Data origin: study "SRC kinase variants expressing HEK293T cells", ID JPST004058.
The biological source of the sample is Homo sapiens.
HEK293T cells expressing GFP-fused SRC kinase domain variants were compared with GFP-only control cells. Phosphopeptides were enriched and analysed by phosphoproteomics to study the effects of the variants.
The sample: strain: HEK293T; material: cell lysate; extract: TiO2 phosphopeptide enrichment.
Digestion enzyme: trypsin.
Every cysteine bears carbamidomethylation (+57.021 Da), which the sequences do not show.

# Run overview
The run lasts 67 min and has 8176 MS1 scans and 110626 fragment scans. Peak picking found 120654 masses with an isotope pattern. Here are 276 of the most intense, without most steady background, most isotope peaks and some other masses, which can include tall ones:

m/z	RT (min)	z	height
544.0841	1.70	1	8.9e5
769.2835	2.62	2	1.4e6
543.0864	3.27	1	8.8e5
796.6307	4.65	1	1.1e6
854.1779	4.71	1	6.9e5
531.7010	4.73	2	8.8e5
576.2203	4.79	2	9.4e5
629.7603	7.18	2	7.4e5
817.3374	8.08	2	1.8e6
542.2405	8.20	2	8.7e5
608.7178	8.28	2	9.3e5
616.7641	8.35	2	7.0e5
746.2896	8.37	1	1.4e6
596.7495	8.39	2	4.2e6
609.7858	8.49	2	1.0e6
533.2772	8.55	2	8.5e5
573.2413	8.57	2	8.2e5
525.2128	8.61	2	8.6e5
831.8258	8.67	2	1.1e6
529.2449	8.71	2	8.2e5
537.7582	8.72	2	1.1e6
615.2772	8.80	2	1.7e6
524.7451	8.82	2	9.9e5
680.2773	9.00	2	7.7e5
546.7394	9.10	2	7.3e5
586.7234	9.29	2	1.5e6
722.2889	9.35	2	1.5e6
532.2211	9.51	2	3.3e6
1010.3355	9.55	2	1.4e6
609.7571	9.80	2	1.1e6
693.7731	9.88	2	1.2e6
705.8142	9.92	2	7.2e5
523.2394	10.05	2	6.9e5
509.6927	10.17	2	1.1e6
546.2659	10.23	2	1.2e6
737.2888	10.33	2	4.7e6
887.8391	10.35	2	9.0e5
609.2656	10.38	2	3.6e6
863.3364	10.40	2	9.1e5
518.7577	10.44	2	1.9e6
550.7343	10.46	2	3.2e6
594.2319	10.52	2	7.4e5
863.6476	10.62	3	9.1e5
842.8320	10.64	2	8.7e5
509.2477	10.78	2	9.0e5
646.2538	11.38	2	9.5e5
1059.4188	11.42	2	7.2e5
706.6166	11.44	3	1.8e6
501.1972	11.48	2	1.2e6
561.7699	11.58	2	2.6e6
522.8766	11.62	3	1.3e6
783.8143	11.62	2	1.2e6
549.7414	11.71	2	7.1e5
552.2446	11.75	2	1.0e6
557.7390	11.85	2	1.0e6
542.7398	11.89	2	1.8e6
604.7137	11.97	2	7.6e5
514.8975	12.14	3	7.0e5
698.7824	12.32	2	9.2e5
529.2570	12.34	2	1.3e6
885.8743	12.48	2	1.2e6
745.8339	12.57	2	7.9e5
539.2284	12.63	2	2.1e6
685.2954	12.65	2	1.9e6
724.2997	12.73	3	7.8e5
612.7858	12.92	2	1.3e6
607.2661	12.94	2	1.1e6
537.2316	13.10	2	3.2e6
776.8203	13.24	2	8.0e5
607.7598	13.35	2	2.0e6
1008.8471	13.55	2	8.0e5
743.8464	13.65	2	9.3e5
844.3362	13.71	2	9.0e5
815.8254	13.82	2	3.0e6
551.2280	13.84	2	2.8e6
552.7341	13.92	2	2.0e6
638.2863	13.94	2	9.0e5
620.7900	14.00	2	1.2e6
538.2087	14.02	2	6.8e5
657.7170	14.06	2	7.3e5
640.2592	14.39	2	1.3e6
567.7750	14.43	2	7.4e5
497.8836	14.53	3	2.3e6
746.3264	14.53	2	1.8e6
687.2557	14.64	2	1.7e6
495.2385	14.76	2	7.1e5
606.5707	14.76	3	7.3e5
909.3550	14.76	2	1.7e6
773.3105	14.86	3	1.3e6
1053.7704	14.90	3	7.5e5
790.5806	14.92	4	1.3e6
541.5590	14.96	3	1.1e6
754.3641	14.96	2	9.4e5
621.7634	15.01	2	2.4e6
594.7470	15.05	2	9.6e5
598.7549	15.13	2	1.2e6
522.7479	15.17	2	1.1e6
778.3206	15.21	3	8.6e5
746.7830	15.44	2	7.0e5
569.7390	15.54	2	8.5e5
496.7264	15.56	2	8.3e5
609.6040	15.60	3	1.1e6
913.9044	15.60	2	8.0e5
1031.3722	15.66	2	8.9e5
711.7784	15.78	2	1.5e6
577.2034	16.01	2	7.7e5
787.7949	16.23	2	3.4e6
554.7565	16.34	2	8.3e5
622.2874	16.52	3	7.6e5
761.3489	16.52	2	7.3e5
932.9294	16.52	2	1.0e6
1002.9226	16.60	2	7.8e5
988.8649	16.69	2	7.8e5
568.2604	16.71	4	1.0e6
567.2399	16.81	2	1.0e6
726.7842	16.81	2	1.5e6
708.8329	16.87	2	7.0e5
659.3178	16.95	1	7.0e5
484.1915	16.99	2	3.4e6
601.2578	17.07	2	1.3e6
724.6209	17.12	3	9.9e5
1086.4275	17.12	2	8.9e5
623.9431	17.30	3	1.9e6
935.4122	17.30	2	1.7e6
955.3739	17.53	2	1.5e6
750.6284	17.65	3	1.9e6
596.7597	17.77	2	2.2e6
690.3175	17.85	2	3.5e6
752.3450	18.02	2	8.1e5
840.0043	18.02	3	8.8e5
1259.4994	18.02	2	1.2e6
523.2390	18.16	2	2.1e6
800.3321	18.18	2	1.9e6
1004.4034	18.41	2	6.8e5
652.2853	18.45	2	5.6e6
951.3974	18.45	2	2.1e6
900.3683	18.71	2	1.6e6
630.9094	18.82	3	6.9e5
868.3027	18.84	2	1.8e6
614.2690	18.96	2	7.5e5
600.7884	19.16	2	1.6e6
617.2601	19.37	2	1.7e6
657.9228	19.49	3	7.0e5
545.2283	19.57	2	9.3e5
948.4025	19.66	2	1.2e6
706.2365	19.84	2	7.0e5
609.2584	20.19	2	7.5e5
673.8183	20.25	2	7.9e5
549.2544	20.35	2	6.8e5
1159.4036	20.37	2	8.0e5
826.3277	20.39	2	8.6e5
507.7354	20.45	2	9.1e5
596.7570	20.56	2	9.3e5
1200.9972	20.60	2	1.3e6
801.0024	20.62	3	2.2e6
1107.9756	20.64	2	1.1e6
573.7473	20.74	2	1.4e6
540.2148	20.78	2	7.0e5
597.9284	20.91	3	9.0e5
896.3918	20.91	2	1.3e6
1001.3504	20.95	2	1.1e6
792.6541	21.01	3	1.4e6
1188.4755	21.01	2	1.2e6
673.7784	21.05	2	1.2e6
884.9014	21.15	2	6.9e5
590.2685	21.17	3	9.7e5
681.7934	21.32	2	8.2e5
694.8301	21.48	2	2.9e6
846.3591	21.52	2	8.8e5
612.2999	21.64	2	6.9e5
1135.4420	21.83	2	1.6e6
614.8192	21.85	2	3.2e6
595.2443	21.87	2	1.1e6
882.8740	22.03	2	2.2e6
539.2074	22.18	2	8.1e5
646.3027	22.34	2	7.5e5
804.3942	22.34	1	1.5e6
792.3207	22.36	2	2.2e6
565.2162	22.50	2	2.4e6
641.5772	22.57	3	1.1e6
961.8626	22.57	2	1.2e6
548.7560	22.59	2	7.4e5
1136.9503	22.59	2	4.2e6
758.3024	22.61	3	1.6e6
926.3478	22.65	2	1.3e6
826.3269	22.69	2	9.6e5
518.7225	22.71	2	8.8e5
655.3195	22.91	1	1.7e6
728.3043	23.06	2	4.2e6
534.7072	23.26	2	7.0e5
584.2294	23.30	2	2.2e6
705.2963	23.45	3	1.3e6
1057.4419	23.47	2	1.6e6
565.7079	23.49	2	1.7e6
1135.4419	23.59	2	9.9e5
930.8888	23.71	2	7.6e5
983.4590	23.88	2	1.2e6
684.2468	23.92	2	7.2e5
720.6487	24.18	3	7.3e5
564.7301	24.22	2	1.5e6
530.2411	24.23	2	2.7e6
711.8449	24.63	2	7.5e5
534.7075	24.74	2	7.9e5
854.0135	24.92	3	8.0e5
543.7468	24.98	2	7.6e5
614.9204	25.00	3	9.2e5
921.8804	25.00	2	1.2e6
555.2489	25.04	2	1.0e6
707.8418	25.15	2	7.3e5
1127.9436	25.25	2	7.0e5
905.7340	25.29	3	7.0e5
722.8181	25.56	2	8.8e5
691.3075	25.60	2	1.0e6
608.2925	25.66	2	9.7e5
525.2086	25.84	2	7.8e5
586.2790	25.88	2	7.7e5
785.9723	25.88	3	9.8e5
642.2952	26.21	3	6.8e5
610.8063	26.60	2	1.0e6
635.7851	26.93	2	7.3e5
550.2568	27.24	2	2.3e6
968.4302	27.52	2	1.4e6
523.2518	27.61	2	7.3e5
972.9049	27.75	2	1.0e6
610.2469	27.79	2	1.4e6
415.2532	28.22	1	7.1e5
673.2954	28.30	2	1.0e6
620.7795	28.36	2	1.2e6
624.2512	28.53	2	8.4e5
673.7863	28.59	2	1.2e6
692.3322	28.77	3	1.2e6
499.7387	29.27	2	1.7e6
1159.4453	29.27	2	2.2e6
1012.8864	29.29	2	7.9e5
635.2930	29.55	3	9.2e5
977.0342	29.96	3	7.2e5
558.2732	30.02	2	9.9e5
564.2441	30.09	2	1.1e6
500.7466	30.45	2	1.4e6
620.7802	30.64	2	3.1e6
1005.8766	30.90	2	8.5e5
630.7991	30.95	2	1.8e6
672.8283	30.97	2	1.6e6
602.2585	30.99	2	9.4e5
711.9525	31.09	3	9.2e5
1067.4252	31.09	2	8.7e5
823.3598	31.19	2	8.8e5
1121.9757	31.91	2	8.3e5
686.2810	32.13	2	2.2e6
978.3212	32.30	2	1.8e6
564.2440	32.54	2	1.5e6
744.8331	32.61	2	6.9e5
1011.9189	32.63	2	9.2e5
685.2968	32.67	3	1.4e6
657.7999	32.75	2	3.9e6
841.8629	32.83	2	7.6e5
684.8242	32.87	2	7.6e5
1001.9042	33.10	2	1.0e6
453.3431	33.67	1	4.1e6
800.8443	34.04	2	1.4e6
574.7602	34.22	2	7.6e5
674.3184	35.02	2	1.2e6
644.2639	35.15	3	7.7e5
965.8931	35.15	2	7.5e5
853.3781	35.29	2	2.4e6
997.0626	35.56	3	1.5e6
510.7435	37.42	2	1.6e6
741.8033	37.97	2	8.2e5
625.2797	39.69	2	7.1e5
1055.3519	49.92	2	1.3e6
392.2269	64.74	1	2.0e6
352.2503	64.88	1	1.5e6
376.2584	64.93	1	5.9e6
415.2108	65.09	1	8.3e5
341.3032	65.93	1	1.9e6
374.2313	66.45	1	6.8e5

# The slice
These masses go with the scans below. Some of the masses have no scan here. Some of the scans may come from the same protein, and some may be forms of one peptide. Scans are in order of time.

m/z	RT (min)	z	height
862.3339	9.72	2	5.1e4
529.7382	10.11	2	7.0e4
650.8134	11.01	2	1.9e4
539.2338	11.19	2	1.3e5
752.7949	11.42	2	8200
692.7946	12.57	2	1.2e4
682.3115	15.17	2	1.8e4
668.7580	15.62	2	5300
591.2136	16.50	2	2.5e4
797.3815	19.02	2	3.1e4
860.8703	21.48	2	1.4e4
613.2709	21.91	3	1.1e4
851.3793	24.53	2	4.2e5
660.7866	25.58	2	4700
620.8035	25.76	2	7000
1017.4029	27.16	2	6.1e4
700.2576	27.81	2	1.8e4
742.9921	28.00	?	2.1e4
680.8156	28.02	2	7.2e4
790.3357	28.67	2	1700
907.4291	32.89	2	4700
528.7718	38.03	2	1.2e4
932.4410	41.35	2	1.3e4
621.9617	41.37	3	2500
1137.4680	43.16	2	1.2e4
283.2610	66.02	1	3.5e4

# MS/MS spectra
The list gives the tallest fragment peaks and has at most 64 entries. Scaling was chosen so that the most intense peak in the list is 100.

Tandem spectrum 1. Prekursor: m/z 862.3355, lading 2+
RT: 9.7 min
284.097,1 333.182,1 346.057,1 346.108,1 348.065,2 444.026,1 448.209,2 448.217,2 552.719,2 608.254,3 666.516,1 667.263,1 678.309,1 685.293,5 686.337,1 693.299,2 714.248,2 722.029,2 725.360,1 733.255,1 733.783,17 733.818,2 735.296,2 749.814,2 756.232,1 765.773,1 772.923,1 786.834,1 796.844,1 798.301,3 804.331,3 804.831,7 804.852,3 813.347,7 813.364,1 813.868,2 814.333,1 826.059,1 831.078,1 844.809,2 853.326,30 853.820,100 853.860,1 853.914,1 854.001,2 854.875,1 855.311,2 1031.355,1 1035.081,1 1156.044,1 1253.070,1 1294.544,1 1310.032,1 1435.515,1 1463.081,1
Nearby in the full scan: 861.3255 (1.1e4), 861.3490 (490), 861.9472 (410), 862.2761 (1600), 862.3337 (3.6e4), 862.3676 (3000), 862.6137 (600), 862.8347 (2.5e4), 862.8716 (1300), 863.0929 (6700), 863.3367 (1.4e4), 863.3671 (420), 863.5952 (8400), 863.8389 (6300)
Proposed peptide: QEPGGSHGS(ph)ETEDTGR [probable]
Source protein: G patch domain-containing protein 8 (GPATCH8, Q9UKJ3)
Fragment annotation: y4 (448.217), y6 (678.309), b7 (693.299), y14^2 (733.783), y15^2 (798.301), precursor-H3PO4^2 (813.347), precursor-H2O^2 (853.326), precursor-NH3^2 (853.820)

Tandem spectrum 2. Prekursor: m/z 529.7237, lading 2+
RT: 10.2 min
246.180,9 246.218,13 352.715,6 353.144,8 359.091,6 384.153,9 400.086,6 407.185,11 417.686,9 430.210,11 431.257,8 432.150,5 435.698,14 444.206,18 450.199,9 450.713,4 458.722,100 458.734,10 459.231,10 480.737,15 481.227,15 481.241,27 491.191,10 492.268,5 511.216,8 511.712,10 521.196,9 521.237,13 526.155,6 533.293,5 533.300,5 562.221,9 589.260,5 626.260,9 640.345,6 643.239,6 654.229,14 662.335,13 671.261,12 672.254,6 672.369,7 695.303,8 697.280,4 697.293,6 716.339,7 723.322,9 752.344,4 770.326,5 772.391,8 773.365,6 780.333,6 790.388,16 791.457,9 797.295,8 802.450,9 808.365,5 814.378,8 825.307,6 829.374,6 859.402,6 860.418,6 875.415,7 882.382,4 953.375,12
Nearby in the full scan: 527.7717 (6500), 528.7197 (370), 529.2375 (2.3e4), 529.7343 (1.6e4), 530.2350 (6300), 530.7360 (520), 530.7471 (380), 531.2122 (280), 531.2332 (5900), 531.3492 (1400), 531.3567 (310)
Proposed peptide: TS(ph)QETADVK [likely]; T(ph)SQETADVK [unlikely]
Source protein: Nuclear pore complex protein Nup93 (NUP93, Q8N1F7)
Fragment annotation, assuming the first: y2 (246.180), y8-H3PO4^2 (430.210), precursor-H3PO4^2 (480.737), b4 (526.155), y5 (533.293), y6 (662.335), y7-H2O (772.391), y7-NH3 (773.365), y7 (790.388), y8-H3PO4 (859.402)

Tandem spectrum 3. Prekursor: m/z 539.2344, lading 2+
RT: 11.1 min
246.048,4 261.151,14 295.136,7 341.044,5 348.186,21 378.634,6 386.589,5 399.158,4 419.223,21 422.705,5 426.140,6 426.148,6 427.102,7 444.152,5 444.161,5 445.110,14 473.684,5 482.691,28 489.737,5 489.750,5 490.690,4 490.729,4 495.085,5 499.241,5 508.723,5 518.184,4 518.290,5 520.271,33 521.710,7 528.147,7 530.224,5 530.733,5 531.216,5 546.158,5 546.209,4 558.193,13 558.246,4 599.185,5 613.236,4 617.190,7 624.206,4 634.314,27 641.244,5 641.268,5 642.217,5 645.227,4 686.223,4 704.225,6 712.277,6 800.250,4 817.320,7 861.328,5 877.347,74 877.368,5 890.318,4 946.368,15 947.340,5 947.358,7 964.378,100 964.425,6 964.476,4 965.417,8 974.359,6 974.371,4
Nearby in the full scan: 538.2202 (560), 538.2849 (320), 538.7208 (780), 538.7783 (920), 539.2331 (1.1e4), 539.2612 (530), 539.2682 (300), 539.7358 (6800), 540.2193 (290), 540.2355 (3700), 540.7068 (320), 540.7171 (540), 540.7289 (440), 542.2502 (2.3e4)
Proposed peptide: LSY(ph)NTASNK [confident]
Source protein: Large ribosomal subunit protein eL34 (RPL34, P49207)
Fragment annotation: y2 (261.151), y3 (348.186), y4 (419.223), b3-H2O (426.140), int(SY(ph)N-H2O) (427.102), b3 (444.152), int(SY(ph)N) (445.110), y8-H2O^2 (473.684), y8^2 (482.691), y5 (520.271), precursor-H2O^2 (530.224), int(SY(ph)NT) (546.158), b4 (558.193), y6 (634.314), b5-NH3 (642.217), b6-H2O (712.277), b7 (817.320), y7 (877.347), y8-H2O (946.368), y8-NH3 (947.358), y8 (964.378)

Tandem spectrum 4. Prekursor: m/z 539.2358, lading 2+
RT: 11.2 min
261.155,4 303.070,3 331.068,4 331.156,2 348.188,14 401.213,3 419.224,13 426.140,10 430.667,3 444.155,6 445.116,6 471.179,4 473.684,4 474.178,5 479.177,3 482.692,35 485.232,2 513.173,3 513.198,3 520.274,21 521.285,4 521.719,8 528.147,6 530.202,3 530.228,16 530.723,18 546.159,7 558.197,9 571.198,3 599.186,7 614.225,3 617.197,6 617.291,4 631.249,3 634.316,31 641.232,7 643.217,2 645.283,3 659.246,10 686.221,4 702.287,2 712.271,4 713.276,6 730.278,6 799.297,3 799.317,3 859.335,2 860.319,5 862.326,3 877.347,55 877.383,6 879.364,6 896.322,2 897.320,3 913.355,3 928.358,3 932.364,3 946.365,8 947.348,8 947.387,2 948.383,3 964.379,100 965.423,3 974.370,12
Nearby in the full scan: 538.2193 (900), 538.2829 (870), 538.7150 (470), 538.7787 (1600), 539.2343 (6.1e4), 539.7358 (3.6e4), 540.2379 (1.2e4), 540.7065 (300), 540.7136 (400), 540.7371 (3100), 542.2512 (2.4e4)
Same precursor as scan 3 and at about the same time. The peaks in common include scan 3's y2, y3, y4, y5, y6, y7, y8 and y8^2.
Proposed peptide: LSY(ph)NTASNK [confident]
Source protein: Large ribosomal subunit protein eL34 (RPL34, P49207)
Fragment annotation: y2 (261.155), int(SY(ph)) (331.068), y3 (348.188), y4-H2O (401.213), y4 (419.224), b3-H2O (426.140), y7-NH3^2 (430.667), b3 (444.155), int(SY(ph)N) (445.116), y8-H2O^2 (473.684), y8-NH3^2 (474.178), y8^2 (482.692), y5 (520.274), a4 (530.202), precursor-H2O^2 (530.228), precursor-NH3^2 (530.723), int(SY(ph)NT) (546.159), b4 (558.197), y6-NH3 (617.291), a5 (631.249), y6 (634.316), b5-H2O (641.232), b5 (659.246), a6 (702.287), b6-H2O (712.271), b6 (730.278), b7-H2O (799.297), y7-H2O (859.335), y7-NH3 (860.319), y7 (877.347), b8-H2O (913.355), y8-H2O (946.365), y8-NH3 (947.348), y8 (964.379)

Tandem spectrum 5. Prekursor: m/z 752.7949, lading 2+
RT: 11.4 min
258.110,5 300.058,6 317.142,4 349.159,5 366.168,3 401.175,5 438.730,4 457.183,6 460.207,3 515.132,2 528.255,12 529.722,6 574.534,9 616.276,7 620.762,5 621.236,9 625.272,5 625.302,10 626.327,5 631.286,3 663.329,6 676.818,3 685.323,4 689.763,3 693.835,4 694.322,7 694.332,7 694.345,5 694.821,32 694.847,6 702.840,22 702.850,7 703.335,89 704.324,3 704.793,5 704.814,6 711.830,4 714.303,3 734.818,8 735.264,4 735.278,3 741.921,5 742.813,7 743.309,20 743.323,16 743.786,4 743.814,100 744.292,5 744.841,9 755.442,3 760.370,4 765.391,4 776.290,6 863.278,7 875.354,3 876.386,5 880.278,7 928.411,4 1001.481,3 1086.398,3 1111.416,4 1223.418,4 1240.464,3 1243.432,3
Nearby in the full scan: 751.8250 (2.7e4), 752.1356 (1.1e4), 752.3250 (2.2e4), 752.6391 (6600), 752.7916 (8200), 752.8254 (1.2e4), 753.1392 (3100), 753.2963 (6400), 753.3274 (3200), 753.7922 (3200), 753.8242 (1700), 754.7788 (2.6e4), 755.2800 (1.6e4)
Proposed peptide: YTEY(ph)NEPHESR [probable]
Source protein: Myocyte-specific enhancer factor 2D (MEF2D, Q14814) (or a close relative)
Fragment annotation: a3 (366.168), y4 (528.255), y5 (625.302), precursor-H2O^2 (743.786), precursor-H2O^2+i (744.292), b6 (880.278), y8 (1111.416), y9 (1240.464), b9 (1243.432)

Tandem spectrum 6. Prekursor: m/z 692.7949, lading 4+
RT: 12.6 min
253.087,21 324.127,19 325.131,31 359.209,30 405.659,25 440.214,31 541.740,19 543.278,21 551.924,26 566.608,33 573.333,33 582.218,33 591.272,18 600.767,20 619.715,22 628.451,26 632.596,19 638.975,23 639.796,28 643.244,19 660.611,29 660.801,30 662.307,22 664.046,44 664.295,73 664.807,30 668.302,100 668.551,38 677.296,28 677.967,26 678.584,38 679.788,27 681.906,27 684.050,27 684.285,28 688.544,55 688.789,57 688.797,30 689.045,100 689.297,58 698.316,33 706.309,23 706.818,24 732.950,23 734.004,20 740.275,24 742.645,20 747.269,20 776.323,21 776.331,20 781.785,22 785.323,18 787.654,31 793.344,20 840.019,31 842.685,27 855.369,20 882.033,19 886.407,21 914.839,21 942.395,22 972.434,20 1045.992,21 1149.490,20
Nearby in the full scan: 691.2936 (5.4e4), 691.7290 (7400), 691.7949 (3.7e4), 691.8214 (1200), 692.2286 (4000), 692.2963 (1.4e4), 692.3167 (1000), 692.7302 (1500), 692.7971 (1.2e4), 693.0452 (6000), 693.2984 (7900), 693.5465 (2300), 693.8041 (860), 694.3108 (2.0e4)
Proposed peptide: DHAEEGTSEDGTKPDEKSS(ph)DQGLQK [likely]; DHAEEGTSEDGTKPDEKS(ph)SDQGLQK [unlikely]
Source protein: G patch domain-containing protein 8 (GPATCH8, Q9UKJ3)
Fragment annotation, assuming the first: b3 (324.127), y15^3 (566.608), y5 (573.333), b5 (582.218), y10-H2O^2 (591.272), precursor-H3PO4^4 (668.302), precursor-H3PO4^4+i (668.551), precursor-NH3^4 (688.544), precursor-NH3^4+i (688.789), precursor-NH3^4+i (688.797), precursor-NH3^4+2i (689.045), precursor-NH3^4+3i (689.297), y12^2 (706.309), b7 (740.275), b15-H2O^2 (776.323), b15^2 (785.323), y7 (855.369), y8 (942.395), y21-H2O^2 (1149.490)

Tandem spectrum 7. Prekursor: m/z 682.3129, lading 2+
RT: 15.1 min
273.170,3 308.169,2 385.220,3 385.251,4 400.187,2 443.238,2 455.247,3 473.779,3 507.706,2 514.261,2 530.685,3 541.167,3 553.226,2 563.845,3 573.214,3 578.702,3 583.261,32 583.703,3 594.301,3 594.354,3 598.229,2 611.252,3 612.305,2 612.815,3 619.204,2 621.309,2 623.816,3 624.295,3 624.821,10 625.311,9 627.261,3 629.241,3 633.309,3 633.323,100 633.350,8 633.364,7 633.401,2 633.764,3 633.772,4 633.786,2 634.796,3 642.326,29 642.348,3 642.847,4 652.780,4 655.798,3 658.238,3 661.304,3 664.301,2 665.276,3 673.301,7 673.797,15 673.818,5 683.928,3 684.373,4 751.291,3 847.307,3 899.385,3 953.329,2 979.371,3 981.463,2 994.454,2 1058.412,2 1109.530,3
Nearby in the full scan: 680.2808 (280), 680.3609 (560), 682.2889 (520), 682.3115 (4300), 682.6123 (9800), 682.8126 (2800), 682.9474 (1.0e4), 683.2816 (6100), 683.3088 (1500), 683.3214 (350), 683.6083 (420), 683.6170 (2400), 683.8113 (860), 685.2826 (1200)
Proposed peptide: T(ph)IANTTCHLPR [possible]; TIANTT(ph)CHLPR [unlikely]; TIANT(ph)TCHLPR [unlikely]
Source protein: Sodium/mannose cotransporter SLC5A10 (SLC5A10, A0PJK1), if the peptide is right
Fragment annotation, assuming the first: y3 (385.251), precursor-H3PO4^2 (633.323), precursor-H2O^2 (673.301), precursor-NH3^2 (673.797), b8 (979.371), y8-NH3 (981.463)

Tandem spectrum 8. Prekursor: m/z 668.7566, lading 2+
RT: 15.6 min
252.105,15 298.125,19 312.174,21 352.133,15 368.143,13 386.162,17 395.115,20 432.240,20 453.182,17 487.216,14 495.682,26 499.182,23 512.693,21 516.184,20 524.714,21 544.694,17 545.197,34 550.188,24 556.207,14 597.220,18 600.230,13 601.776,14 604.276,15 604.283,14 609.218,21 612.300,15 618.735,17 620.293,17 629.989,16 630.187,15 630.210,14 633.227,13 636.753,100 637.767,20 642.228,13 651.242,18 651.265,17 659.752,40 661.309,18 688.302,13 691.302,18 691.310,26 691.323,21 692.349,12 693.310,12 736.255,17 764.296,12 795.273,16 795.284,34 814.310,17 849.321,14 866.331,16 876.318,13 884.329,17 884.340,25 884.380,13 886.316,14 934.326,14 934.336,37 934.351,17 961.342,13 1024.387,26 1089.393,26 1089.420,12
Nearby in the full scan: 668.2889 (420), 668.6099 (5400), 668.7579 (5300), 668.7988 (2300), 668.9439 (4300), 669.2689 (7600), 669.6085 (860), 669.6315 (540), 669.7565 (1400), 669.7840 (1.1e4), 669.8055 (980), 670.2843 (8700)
Proposed peptide: TFGM(ox)AEEY(ph)HR [probable]
Source protein: Nuclear pore complex protein Nup93 (NUP93, Q8N1F7)
Fragment annotation: y2 (312.174), b4 (453.182), y8-CH4SO^2 (512.693), y7^2 (516.184), y8^2 (544.694), y9-H2O^2 (609.218), precursor-CH4SO^2 (636.753), precursor-H2O^2 (659.752), b7-H2O (764.296), y5-H2O (795.284), y6-H2O (866.331), y6 (884.329), y8-CH4SO (1024.387)

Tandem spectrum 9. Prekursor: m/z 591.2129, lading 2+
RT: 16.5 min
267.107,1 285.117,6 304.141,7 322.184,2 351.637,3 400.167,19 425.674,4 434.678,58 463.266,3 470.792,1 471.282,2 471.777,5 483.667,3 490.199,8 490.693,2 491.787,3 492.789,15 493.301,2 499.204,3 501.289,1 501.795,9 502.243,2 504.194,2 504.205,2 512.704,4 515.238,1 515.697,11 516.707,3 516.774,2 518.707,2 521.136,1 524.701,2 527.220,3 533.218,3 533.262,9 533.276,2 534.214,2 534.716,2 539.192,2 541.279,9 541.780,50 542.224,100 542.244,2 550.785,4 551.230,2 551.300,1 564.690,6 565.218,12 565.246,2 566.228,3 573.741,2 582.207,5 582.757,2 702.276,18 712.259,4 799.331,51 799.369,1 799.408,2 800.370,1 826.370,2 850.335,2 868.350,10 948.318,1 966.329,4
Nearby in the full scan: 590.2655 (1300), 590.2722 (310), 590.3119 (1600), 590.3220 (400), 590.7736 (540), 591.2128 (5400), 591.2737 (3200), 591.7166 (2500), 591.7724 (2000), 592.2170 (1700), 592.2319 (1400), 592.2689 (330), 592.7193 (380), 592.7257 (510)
Proposed peptide: SQS(ph)PHY(ph)FR [confident]
Source protein: G patch domain-containing protein 8 (GPATCH8, Q9UKJ3)
Fragment annotation: b3-H3PO4 (285.117), y2 (322.184), y4^2 (351.637), y5^2 (400.167), y6-H3PO4^2 (434.678), y6^2 (483.667), precursor-H3PO4^2 (542.224), y3 (565.218), precursor-H2O^2 (582.207), y4 (702.276), y5 (799.331), y6-H3PO4 (868.350), y6-H2O (948.318), y6 (966.329)

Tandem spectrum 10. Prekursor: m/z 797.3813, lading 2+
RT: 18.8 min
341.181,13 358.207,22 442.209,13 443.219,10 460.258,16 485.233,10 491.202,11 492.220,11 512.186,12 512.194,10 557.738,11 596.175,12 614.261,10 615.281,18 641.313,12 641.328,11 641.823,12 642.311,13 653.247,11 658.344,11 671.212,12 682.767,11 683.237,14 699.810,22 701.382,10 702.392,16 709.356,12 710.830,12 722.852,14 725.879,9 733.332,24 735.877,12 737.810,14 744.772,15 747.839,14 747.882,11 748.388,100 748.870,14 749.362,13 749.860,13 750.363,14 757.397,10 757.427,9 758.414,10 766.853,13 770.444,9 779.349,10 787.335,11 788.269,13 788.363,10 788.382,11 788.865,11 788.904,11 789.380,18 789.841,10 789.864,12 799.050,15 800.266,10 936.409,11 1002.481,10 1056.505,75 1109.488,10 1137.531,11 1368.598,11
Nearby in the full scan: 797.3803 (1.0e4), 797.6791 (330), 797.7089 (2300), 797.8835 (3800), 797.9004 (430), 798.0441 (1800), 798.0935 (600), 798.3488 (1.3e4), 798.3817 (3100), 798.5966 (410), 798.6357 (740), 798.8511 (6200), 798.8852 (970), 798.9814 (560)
Proposed peptide: KPS(ph)VSEEVQATPNK [possible]; KPSVS(ph)EEVQATPNK [unlikely]
Source protein: G patch domain-containing protein 8 (GPATCH8, Q9UKJ3)
Fragment annotation, assuming the first: y3-NH3 (341.181), y3 (358.207), b4 (492.220), y6-NH3 (641.328), y6 (658.344), y13^2 (733.332), precursor-H3PO4^2 (748.388), y7 (757.427), precursor-H2O^2 (788.382), precursor-NH3^2 (788.865), b8 (936.409), y12 (1368.598)

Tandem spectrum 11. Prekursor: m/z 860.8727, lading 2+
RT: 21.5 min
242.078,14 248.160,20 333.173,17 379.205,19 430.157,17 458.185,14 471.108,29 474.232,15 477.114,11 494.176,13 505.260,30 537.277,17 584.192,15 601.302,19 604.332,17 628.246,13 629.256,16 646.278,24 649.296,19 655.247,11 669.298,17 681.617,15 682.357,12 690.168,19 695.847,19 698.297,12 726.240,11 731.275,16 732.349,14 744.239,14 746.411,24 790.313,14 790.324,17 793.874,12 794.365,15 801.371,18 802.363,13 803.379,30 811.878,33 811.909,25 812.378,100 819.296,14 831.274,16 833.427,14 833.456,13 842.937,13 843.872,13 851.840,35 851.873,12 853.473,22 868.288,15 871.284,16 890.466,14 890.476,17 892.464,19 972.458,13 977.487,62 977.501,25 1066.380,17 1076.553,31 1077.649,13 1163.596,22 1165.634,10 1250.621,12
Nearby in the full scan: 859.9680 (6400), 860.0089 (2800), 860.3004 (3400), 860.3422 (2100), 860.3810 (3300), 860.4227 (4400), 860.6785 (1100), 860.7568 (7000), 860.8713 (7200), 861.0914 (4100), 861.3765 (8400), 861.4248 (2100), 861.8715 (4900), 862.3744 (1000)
Proposed peptide: S(ph)TDSSSVSGSLQQETK [possible]; ST(ph)DSSSVSGSLQQETK [unlikely]; STDS(ph)SSVSGSLQQETK [unlikely]
Source protein: Caspase activity and apoptosis inhibitor 1 (CAAP1, Q9H8G2)
Fragment annotation, assuming the first: y2 (248.160), b4 (471.108), y4 (505.260), b7-H3PO4 (646.278), b7-H2O (726.240), b7 (744.239), y6 (746.411), b9-H3PO4 (790.324), precursor-H3PO4^2 (811.878), b8 (831.274), y7 (833.427), precursor-H2O^2 (851.873), y8 (890.466), y9 (977.487), y10 (1076.553), y11 (1163.596), y12 (1250.621)

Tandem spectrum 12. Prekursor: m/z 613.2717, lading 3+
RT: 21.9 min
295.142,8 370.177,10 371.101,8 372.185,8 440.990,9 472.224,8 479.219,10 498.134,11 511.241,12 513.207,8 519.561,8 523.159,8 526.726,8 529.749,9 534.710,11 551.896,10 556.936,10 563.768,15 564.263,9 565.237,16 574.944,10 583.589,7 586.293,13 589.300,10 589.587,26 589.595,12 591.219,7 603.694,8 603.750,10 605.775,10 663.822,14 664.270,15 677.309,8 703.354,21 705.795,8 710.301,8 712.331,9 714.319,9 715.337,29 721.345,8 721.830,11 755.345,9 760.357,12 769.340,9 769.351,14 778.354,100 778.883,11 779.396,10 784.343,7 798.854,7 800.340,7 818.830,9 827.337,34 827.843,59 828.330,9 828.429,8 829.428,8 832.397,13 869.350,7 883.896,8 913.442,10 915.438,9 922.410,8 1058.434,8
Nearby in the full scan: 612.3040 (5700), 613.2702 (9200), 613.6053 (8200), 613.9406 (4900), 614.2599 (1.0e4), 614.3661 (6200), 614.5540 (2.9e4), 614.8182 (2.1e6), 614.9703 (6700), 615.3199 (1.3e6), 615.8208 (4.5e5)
Proposed peptide: ALGGDVS(ph)DQSLESHSQK [likely]; ALGGDVSDQS(ph)LESHSQK [unlikely]
Source protein: G patch domain-containing protein 8 (GPATCH8, Q9UKJ3)
Fragment annotation, assuming the first: y15^3 (551.896), y5 (586.293), y16^3 (589.587), y12-H3PO4^2 (663.822), y6 (715.337), y13-H3PO4^2 (721.345), y15-H3PO4^2 (778.354), y15-NH3^2 (818.830), y15^2 (827.337), y15^2+i (827.843), y7 (828.429), y7+i (829.428), y16^2 (883.896), y8 (915.438)

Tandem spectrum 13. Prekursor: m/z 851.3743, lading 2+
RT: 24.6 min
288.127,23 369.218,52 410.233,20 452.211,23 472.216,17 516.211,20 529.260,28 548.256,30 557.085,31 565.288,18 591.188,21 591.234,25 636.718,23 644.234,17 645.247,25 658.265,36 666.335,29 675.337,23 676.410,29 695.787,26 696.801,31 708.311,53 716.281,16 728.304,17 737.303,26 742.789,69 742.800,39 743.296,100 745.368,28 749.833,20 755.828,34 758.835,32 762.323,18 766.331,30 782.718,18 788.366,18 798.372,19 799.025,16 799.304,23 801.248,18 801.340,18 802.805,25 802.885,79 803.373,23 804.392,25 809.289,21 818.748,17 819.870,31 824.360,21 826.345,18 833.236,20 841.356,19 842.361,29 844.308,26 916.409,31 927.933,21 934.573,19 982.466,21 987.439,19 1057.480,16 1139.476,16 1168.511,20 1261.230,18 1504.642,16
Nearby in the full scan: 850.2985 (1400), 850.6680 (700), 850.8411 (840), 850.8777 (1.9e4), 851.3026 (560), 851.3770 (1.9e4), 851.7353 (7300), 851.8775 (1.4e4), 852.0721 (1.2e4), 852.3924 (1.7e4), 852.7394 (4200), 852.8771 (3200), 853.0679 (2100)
Proposed peptide: ASEVM(ox)GPVEAAPEY(ph)R [probable]
Source protein: U4/U6 small nuclear ribonucleoprotein Prp31 (PRPF31, Q8WWY3)
Fragment annotation: b5-H2O (516.211), b6 (591.234), y4 (644.234), y11^2 (658.265), precursor-H2O^2 (842.361), b9 (916.409), b10 (987.439), y10 (1168.511)

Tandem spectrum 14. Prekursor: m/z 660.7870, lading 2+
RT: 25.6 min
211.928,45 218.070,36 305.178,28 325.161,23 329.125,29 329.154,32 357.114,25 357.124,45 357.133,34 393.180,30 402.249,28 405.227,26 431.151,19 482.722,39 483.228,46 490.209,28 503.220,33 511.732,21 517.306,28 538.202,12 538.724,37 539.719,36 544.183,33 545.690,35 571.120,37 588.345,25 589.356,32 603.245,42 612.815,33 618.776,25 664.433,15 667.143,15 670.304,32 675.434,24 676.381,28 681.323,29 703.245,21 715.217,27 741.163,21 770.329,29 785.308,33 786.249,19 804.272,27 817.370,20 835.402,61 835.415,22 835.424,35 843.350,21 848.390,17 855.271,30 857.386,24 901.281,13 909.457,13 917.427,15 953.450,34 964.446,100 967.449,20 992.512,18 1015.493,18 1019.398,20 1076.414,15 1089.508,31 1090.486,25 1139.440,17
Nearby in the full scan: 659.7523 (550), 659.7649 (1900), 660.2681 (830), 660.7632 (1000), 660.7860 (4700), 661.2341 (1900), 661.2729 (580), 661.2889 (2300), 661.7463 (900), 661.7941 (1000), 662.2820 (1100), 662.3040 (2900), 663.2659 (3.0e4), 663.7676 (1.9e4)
Proposed peptide: Y(ph)LECSALTQR [probable]
Source protein: Ras-related C3 botulinum toxin substrate 1 (RAC1, P63000) (or a close relative)
Fragment annotation: a2 (329.125), b2 (357.124), y8^2 (482.722), y8^2+i (483.228), y4 (517.306), y5 (588.345), b5-H2O (715.217), b6-H2O (786.249), b6 (804.272), y7 (835.415), y8 (964.446)

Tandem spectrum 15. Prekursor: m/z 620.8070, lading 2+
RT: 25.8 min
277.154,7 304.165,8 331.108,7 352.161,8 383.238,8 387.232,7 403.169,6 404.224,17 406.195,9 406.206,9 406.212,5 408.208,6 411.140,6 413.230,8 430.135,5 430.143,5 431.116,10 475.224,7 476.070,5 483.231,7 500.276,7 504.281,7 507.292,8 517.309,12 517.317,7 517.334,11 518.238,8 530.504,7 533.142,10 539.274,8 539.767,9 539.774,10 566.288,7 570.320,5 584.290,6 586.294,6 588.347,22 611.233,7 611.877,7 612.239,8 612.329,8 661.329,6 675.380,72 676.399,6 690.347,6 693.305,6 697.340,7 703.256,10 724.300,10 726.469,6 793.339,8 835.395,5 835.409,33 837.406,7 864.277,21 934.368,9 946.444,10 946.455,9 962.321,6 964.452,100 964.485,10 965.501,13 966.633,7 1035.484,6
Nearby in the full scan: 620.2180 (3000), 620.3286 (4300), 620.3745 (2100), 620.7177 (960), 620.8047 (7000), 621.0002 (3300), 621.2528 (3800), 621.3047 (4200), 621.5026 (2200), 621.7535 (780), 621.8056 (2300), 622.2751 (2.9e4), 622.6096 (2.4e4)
Against scan 14, this peptide measures about 79.96 Da lighter. The peaks in common include scan 14's y4, y5, y7 and y8. Shifted by that mass: scan 14's b6 to 724.300.
Proposed peptide: YLECSALTQR [confident]
Source protein: Ras-related C3 botulinum toxin substrate 1 (RAC1, P63000) (or a close relative)
Fragment annotation: b2 (277.154), y3 (404.224), b3 (406.195), y4-NH3 (500.276), y4 (517.309), y9^2 (539.274), y9^2+i (539.774), y5 (588.347), y6 (675.380), b6 (724.300), y7 (835.409), y8-H2O (946.444), y8 (964.452)

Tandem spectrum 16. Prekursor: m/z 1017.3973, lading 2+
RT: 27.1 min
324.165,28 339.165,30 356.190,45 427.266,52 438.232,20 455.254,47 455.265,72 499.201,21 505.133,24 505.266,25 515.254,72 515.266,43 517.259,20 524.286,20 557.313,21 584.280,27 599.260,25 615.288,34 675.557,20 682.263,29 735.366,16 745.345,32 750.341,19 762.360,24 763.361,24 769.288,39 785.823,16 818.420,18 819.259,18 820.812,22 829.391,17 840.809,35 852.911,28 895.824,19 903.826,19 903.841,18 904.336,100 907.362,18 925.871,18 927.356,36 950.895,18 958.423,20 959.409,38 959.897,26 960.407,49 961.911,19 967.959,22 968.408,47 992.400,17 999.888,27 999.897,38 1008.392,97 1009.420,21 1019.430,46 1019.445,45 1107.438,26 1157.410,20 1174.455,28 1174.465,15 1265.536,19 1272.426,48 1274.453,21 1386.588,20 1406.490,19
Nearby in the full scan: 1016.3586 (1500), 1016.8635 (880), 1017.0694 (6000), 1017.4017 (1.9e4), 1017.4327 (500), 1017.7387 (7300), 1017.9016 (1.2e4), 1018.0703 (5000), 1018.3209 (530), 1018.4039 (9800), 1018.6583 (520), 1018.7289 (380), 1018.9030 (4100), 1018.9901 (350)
Proposed peptide: LNQVCFDDDGTSS(ph)PQDR [confident]
Source protein: Nuclear pore complex protein Nup93 (NUP93, Q8N1F7)
Fragment annotation: b3-NH3 (339.165), b3 (356.190), a4 (427.266), b4-NH3 (438.232), b4 (455.265), y4 (515.254), y5-H3PO4 (584.280), b5 (615.288), y5 (682.263), b6-NH3 (745.345), b6 (762.360), y6 (769.288), y8-H3PO4 (829.391), y15^2 (903.841), y8 (927.356), precursor-H3PO4^2 (968.408), b8 (992.400), precursor-H2O^2 (1008.392), b9 (1107.438), y10 (1157.410), y11-H3PO4 (1174.465), y11 (1272.426)

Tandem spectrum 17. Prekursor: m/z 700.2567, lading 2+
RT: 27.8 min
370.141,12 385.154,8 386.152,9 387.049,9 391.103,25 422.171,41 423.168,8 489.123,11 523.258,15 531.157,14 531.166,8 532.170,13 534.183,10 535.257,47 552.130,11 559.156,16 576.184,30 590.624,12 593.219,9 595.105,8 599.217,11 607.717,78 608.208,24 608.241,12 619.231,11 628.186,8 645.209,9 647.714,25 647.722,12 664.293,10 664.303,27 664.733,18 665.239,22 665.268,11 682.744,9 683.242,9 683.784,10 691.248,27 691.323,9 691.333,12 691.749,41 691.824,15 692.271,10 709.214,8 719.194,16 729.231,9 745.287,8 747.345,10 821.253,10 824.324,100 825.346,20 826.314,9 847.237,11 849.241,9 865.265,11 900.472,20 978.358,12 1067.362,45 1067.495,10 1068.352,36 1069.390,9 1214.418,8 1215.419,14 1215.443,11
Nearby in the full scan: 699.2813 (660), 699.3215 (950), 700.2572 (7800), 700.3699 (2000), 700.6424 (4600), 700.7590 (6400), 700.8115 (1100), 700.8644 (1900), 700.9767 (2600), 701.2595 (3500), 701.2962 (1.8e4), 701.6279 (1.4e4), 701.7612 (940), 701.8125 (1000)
Proposed peptide: ANFY(ph)CELCDK [confident]
Source protein: G patch domain-containing protein 8 (GPATCH8, Q9UKJ3) (or a close relative)
Fragment annotation: int(FY(ph)) (391.103), y3 (422.171), y7^2 (534.183), y4 (535.257), b4-NH3 (559.156), b4 (576.184), y8^2 (607.717), y5 (664.293), y9^2 (664.733), y9^2+i (665.239), precursor-H2O^2 (691.248), precursor-NH3^2 (691.749), b5-NH3 (719.194), y6 (824.324), b6-H2O (847.237), b6 (865.265), b7 (978.358), y7 (1067.362), y8 (1214.418)

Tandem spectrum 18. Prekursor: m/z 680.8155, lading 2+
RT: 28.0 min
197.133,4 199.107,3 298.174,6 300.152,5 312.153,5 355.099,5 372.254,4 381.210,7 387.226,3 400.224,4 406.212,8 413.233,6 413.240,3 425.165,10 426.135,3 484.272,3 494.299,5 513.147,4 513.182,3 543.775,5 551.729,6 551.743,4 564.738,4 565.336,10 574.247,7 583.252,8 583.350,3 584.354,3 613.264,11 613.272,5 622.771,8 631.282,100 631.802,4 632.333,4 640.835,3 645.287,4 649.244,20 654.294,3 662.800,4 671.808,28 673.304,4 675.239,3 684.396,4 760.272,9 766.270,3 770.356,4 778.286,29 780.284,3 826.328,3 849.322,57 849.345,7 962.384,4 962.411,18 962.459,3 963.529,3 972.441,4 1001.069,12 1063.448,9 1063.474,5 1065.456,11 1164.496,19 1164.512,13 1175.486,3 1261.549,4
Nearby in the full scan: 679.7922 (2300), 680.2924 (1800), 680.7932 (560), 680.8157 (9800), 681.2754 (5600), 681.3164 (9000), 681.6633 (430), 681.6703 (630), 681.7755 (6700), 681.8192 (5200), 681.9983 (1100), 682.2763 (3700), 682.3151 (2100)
Proposed peptide: VPTTLAEY(ph)CVK [confident]
Source protein: Ubiquitin-conjugating enzyme E2 R1 (CDC34, P49427)
Fragment annotation: int(PT) (199.107), b3 (298.174), b4-H2O (381.210), int(TTLA) (387.226), y3 (406.212), int(PTTL) (413.240), y6^2 (425.165), b5-H2O (494.299), b6-H2O (565.336), y9-NH3^2 (574.247), b6 (583.350), y10-NH3^2 (622.771), y10^2 (631.282), y4 (649.244), precursor-H2O^2 (671.808), y5-H2O (760.272), y5 (778.286), y6 (849.322), y7 (962.411), y8 (1063.448), y9 (1164.496), y10 (1261.549)

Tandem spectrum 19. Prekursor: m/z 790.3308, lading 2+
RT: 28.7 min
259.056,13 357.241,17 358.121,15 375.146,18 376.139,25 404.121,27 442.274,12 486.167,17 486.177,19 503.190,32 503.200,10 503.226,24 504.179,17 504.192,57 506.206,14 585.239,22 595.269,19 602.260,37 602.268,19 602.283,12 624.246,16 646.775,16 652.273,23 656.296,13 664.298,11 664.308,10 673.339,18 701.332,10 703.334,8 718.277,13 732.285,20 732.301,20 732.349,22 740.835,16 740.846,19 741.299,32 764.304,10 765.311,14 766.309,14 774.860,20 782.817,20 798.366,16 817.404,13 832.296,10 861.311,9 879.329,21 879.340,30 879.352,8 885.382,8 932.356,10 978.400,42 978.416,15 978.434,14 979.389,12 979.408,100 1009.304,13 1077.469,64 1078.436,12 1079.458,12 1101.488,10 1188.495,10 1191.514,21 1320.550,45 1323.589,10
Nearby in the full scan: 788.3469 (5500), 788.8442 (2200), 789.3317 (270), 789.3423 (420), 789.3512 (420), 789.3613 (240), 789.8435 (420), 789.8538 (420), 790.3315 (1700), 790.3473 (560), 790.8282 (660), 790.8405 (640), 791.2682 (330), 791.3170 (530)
Proposed peptide: VCNEVVDTCLY(ph)K [confident]
Source protein: Protein phosphatase 1A (PPM1A, P35813)
Fragment annotation: int(CNE) (404.121), b4-NH3 (486.167), b4 (503.190), y3 (503.226), b5-NH3 (585.239), b5 (602.260), y10-NH3^2 (652.273), b6 (701.332), y11-NH3^2 (732.285), y5 (764.304), y6 (879.329), y7 (978.400), y8 (1077.469), y9-H2O (1188.495), y10 (1320.550)

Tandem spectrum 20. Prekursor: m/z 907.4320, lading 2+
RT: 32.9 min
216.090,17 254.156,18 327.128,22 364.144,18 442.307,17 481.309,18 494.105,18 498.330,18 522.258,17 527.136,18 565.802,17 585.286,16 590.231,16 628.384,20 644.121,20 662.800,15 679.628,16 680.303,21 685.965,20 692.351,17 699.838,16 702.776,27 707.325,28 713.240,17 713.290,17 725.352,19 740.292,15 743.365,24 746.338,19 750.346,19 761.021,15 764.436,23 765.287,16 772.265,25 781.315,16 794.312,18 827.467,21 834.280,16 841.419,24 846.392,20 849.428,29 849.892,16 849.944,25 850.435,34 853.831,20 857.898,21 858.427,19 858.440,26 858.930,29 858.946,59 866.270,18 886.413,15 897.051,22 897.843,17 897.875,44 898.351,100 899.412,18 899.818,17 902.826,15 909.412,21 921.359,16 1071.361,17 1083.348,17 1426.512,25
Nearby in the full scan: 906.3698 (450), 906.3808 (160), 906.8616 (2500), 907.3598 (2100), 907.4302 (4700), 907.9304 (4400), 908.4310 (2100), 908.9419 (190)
Proposed peptide: LNINSS(ph)PDEHEPLLR [possible]; LNINS(ph)SPDEHEPLLR [unlikely]
Source protein: Bone morphogenetic protein receptor type-2 (BMPR2, Q13873)
Fragment annotation, assuming the first: y4-NH3 (481.309), y4 (498.330), y11^2 (680.303), y6 (764.436), precursor-H3PO4^2 (858.440), b8 (921.359)

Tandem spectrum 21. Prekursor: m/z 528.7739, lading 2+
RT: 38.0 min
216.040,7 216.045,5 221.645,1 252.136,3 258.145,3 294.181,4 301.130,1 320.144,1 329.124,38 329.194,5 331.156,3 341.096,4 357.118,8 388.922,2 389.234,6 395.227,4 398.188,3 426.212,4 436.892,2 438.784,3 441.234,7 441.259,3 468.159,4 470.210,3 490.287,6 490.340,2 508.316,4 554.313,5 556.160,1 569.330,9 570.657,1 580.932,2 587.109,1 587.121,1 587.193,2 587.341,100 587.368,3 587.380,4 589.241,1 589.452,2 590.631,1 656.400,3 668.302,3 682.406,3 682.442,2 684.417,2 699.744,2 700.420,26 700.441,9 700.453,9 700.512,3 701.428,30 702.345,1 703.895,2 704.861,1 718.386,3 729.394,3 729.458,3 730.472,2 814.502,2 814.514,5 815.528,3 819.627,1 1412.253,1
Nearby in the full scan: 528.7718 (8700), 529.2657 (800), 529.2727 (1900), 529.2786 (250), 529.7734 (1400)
Proposed peptide: Y(ph)ILPTLEK [confident]
Source protein: Caspase activity and apoptosis inhibitor 1 (CAAP1, Q9H8G2)
Fragment annotation: a1 (216.040), y2-H2O (258.145), a2 (329.124), b2 (357.118), y3 (389.234), int(PTLE) (441.234), b3 (470.210), y4 (490.287), y5-H2O (569.330), y5 (587.341), b5 (668.302), y6-H2O (682.406), y6 (700.420)

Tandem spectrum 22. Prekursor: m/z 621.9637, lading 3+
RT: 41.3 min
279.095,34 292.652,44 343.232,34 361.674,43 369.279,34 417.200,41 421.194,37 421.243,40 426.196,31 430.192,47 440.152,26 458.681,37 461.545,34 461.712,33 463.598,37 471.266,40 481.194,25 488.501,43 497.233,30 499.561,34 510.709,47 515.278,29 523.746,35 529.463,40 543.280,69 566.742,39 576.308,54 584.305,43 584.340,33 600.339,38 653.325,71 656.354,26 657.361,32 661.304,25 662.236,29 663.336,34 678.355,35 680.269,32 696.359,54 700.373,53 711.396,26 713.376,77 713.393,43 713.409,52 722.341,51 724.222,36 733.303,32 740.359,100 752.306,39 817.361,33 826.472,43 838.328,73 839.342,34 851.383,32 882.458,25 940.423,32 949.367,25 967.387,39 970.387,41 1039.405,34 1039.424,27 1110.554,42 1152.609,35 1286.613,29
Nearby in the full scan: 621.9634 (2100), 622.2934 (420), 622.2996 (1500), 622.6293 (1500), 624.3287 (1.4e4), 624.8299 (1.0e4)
Proposed peptide: SVNEILGLAESS(ph)PNEPK [confident]
Source protein: Caspase activity and apoptosis inhibitor 1 (CAAP1, Q9H8G2)
Fragment annotation: y5^2 (292.652), b4 (430.192), y9-H2O^2 (510.709), a5 (515.278), b5 (543.280), y5 (584.305), y6-H3PO4 (653.325), b6 (656.354), y12^2 (661.304), b7-NH3 (696.359), b7 (713.376), y6-H2O (733.303), y7-H3PO4 (740.359), b8 (826.472), y7 (838.328), y9-H3PO4 (940.423), y8-H2O (949.367), y8 (967.387), y11-H3PO4 (1110.554)

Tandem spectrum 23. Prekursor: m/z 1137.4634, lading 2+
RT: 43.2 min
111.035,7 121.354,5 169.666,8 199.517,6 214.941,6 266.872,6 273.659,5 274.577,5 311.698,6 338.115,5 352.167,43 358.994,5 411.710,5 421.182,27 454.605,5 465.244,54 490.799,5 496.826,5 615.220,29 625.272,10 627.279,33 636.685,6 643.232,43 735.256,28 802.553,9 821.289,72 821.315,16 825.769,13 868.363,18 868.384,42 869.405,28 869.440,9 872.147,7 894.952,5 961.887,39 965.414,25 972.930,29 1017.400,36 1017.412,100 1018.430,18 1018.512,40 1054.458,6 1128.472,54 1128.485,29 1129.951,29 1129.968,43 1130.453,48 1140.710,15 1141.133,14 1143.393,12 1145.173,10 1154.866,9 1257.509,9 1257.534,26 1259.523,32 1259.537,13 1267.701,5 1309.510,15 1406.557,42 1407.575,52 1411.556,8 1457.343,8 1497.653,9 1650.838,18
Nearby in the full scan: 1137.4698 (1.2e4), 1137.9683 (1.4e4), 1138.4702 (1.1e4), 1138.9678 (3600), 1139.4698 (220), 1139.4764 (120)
Proposed peptide: GFFICDQPYEPVSPY(ph)SCK [probable]
Source protein: Bifunctional glutamate/proline--tRNA ligase (EPRS1, P07814)
Fragment annotation: b3 (352.167), b4 (465.244), b5 (625.272), y6 (821.289), b7 (868.363), y15^2 (961.887), b8 (965.414), y8 (1017.412), precursor-H2O^2 (1128.472), b9 (1128.485), b10 (1257.534), y10 (1309.510), y11 (1406.557)

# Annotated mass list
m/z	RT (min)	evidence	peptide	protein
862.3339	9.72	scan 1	QEPGGSHGS(ph)ETEDTGR	GPATCH8
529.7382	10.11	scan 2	TS(ph)QETADVK (site uncertain)	NUP93
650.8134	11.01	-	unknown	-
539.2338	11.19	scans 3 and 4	LSY(ph)NTASNK	RPL34
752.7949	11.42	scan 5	YTEY(ph)NEPHESR	MEF2D (or a close relative)
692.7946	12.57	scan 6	DHAEEGTSEDGTKPDEKSS(ph)DQGLQK (site uncertain)	GPATCH8
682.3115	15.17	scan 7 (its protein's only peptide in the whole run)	T(ph)IANTTCHLPR (only a guess)	SLC5A10, if the peptide is right (rests on one peptide)
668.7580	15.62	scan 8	TFGM(ox)AEEY(ph)HR	NUP93
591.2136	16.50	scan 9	SQS(ph)PHY(ph)FR	GPATCH8
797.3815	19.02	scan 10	KPS(ph)VSEEVQATPNK (site uncertain)	GPATCH8
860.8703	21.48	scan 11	S(ph)TDSSSVSGSLQQETK (site uncertain)	CAAP1
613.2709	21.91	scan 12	ALGGDVS(ph)DQSLESHSQK (site uncertain)	GPATCH8
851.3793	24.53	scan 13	ASEVM(ox)GPVEAAPEY(ph)R	PRPF31
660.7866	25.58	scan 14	Y(ph)LECSALTQR	RAC1 (or a close relative)
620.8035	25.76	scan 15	YLECSALTQR	RAC1 (or a close relative)
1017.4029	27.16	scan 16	LNQVCFDDDGTSS(ph)PQDR	NUP93
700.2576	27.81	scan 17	ANFY(ph)CELCDK	GPATCH8 (or a close relative)
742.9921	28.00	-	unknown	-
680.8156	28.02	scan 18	VPTTLAEY(ph)CVK	CDC34
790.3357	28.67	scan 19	VCNEVVDTCLY(ph)K	PPM1A
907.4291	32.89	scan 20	LNINSS(ph)PDEHEPLLR (site uncertain)	BMPR2
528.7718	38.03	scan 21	Y(ph)ILPTLEK	CAAP1
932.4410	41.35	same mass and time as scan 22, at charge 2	SVNEILGLAESS(ph)PNEPK	CAAP1
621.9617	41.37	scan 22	SVNEILGLAESS(ph)PNEPK	CAAP1
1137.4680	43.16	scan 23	GFFICDQPYEPVSPY(ph)SCK	EPRS1
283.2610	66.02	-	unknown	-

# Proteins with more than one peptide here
- Scans 1, 6, 9, 10, 12 and 17: 6 peptides of G patch domain-containing protein 8 (GPATCH8, Q9UKJ3). These scans cover residues 134-143, 321-345, 485-501, 645-660, 1033-1040 and 1105-1118 of its 1502 residues. 1 of the peptides could also come from a close relative.
- Scans 2, 8 and 16: 3 peptides of Nuclear pore complex protein Nup93 (NUP93, Q8N1F7). These scans cover residues 51-59, 121-130 and 418-434 of its 819 residues.
- Scans 11, 21 and 22: 3 peptides of Caspase activity and apoptosis inhibitor 1 (CAAP1, Q9H8G2). These scans cover residues 89-112 and 301-317 of its 361 residues.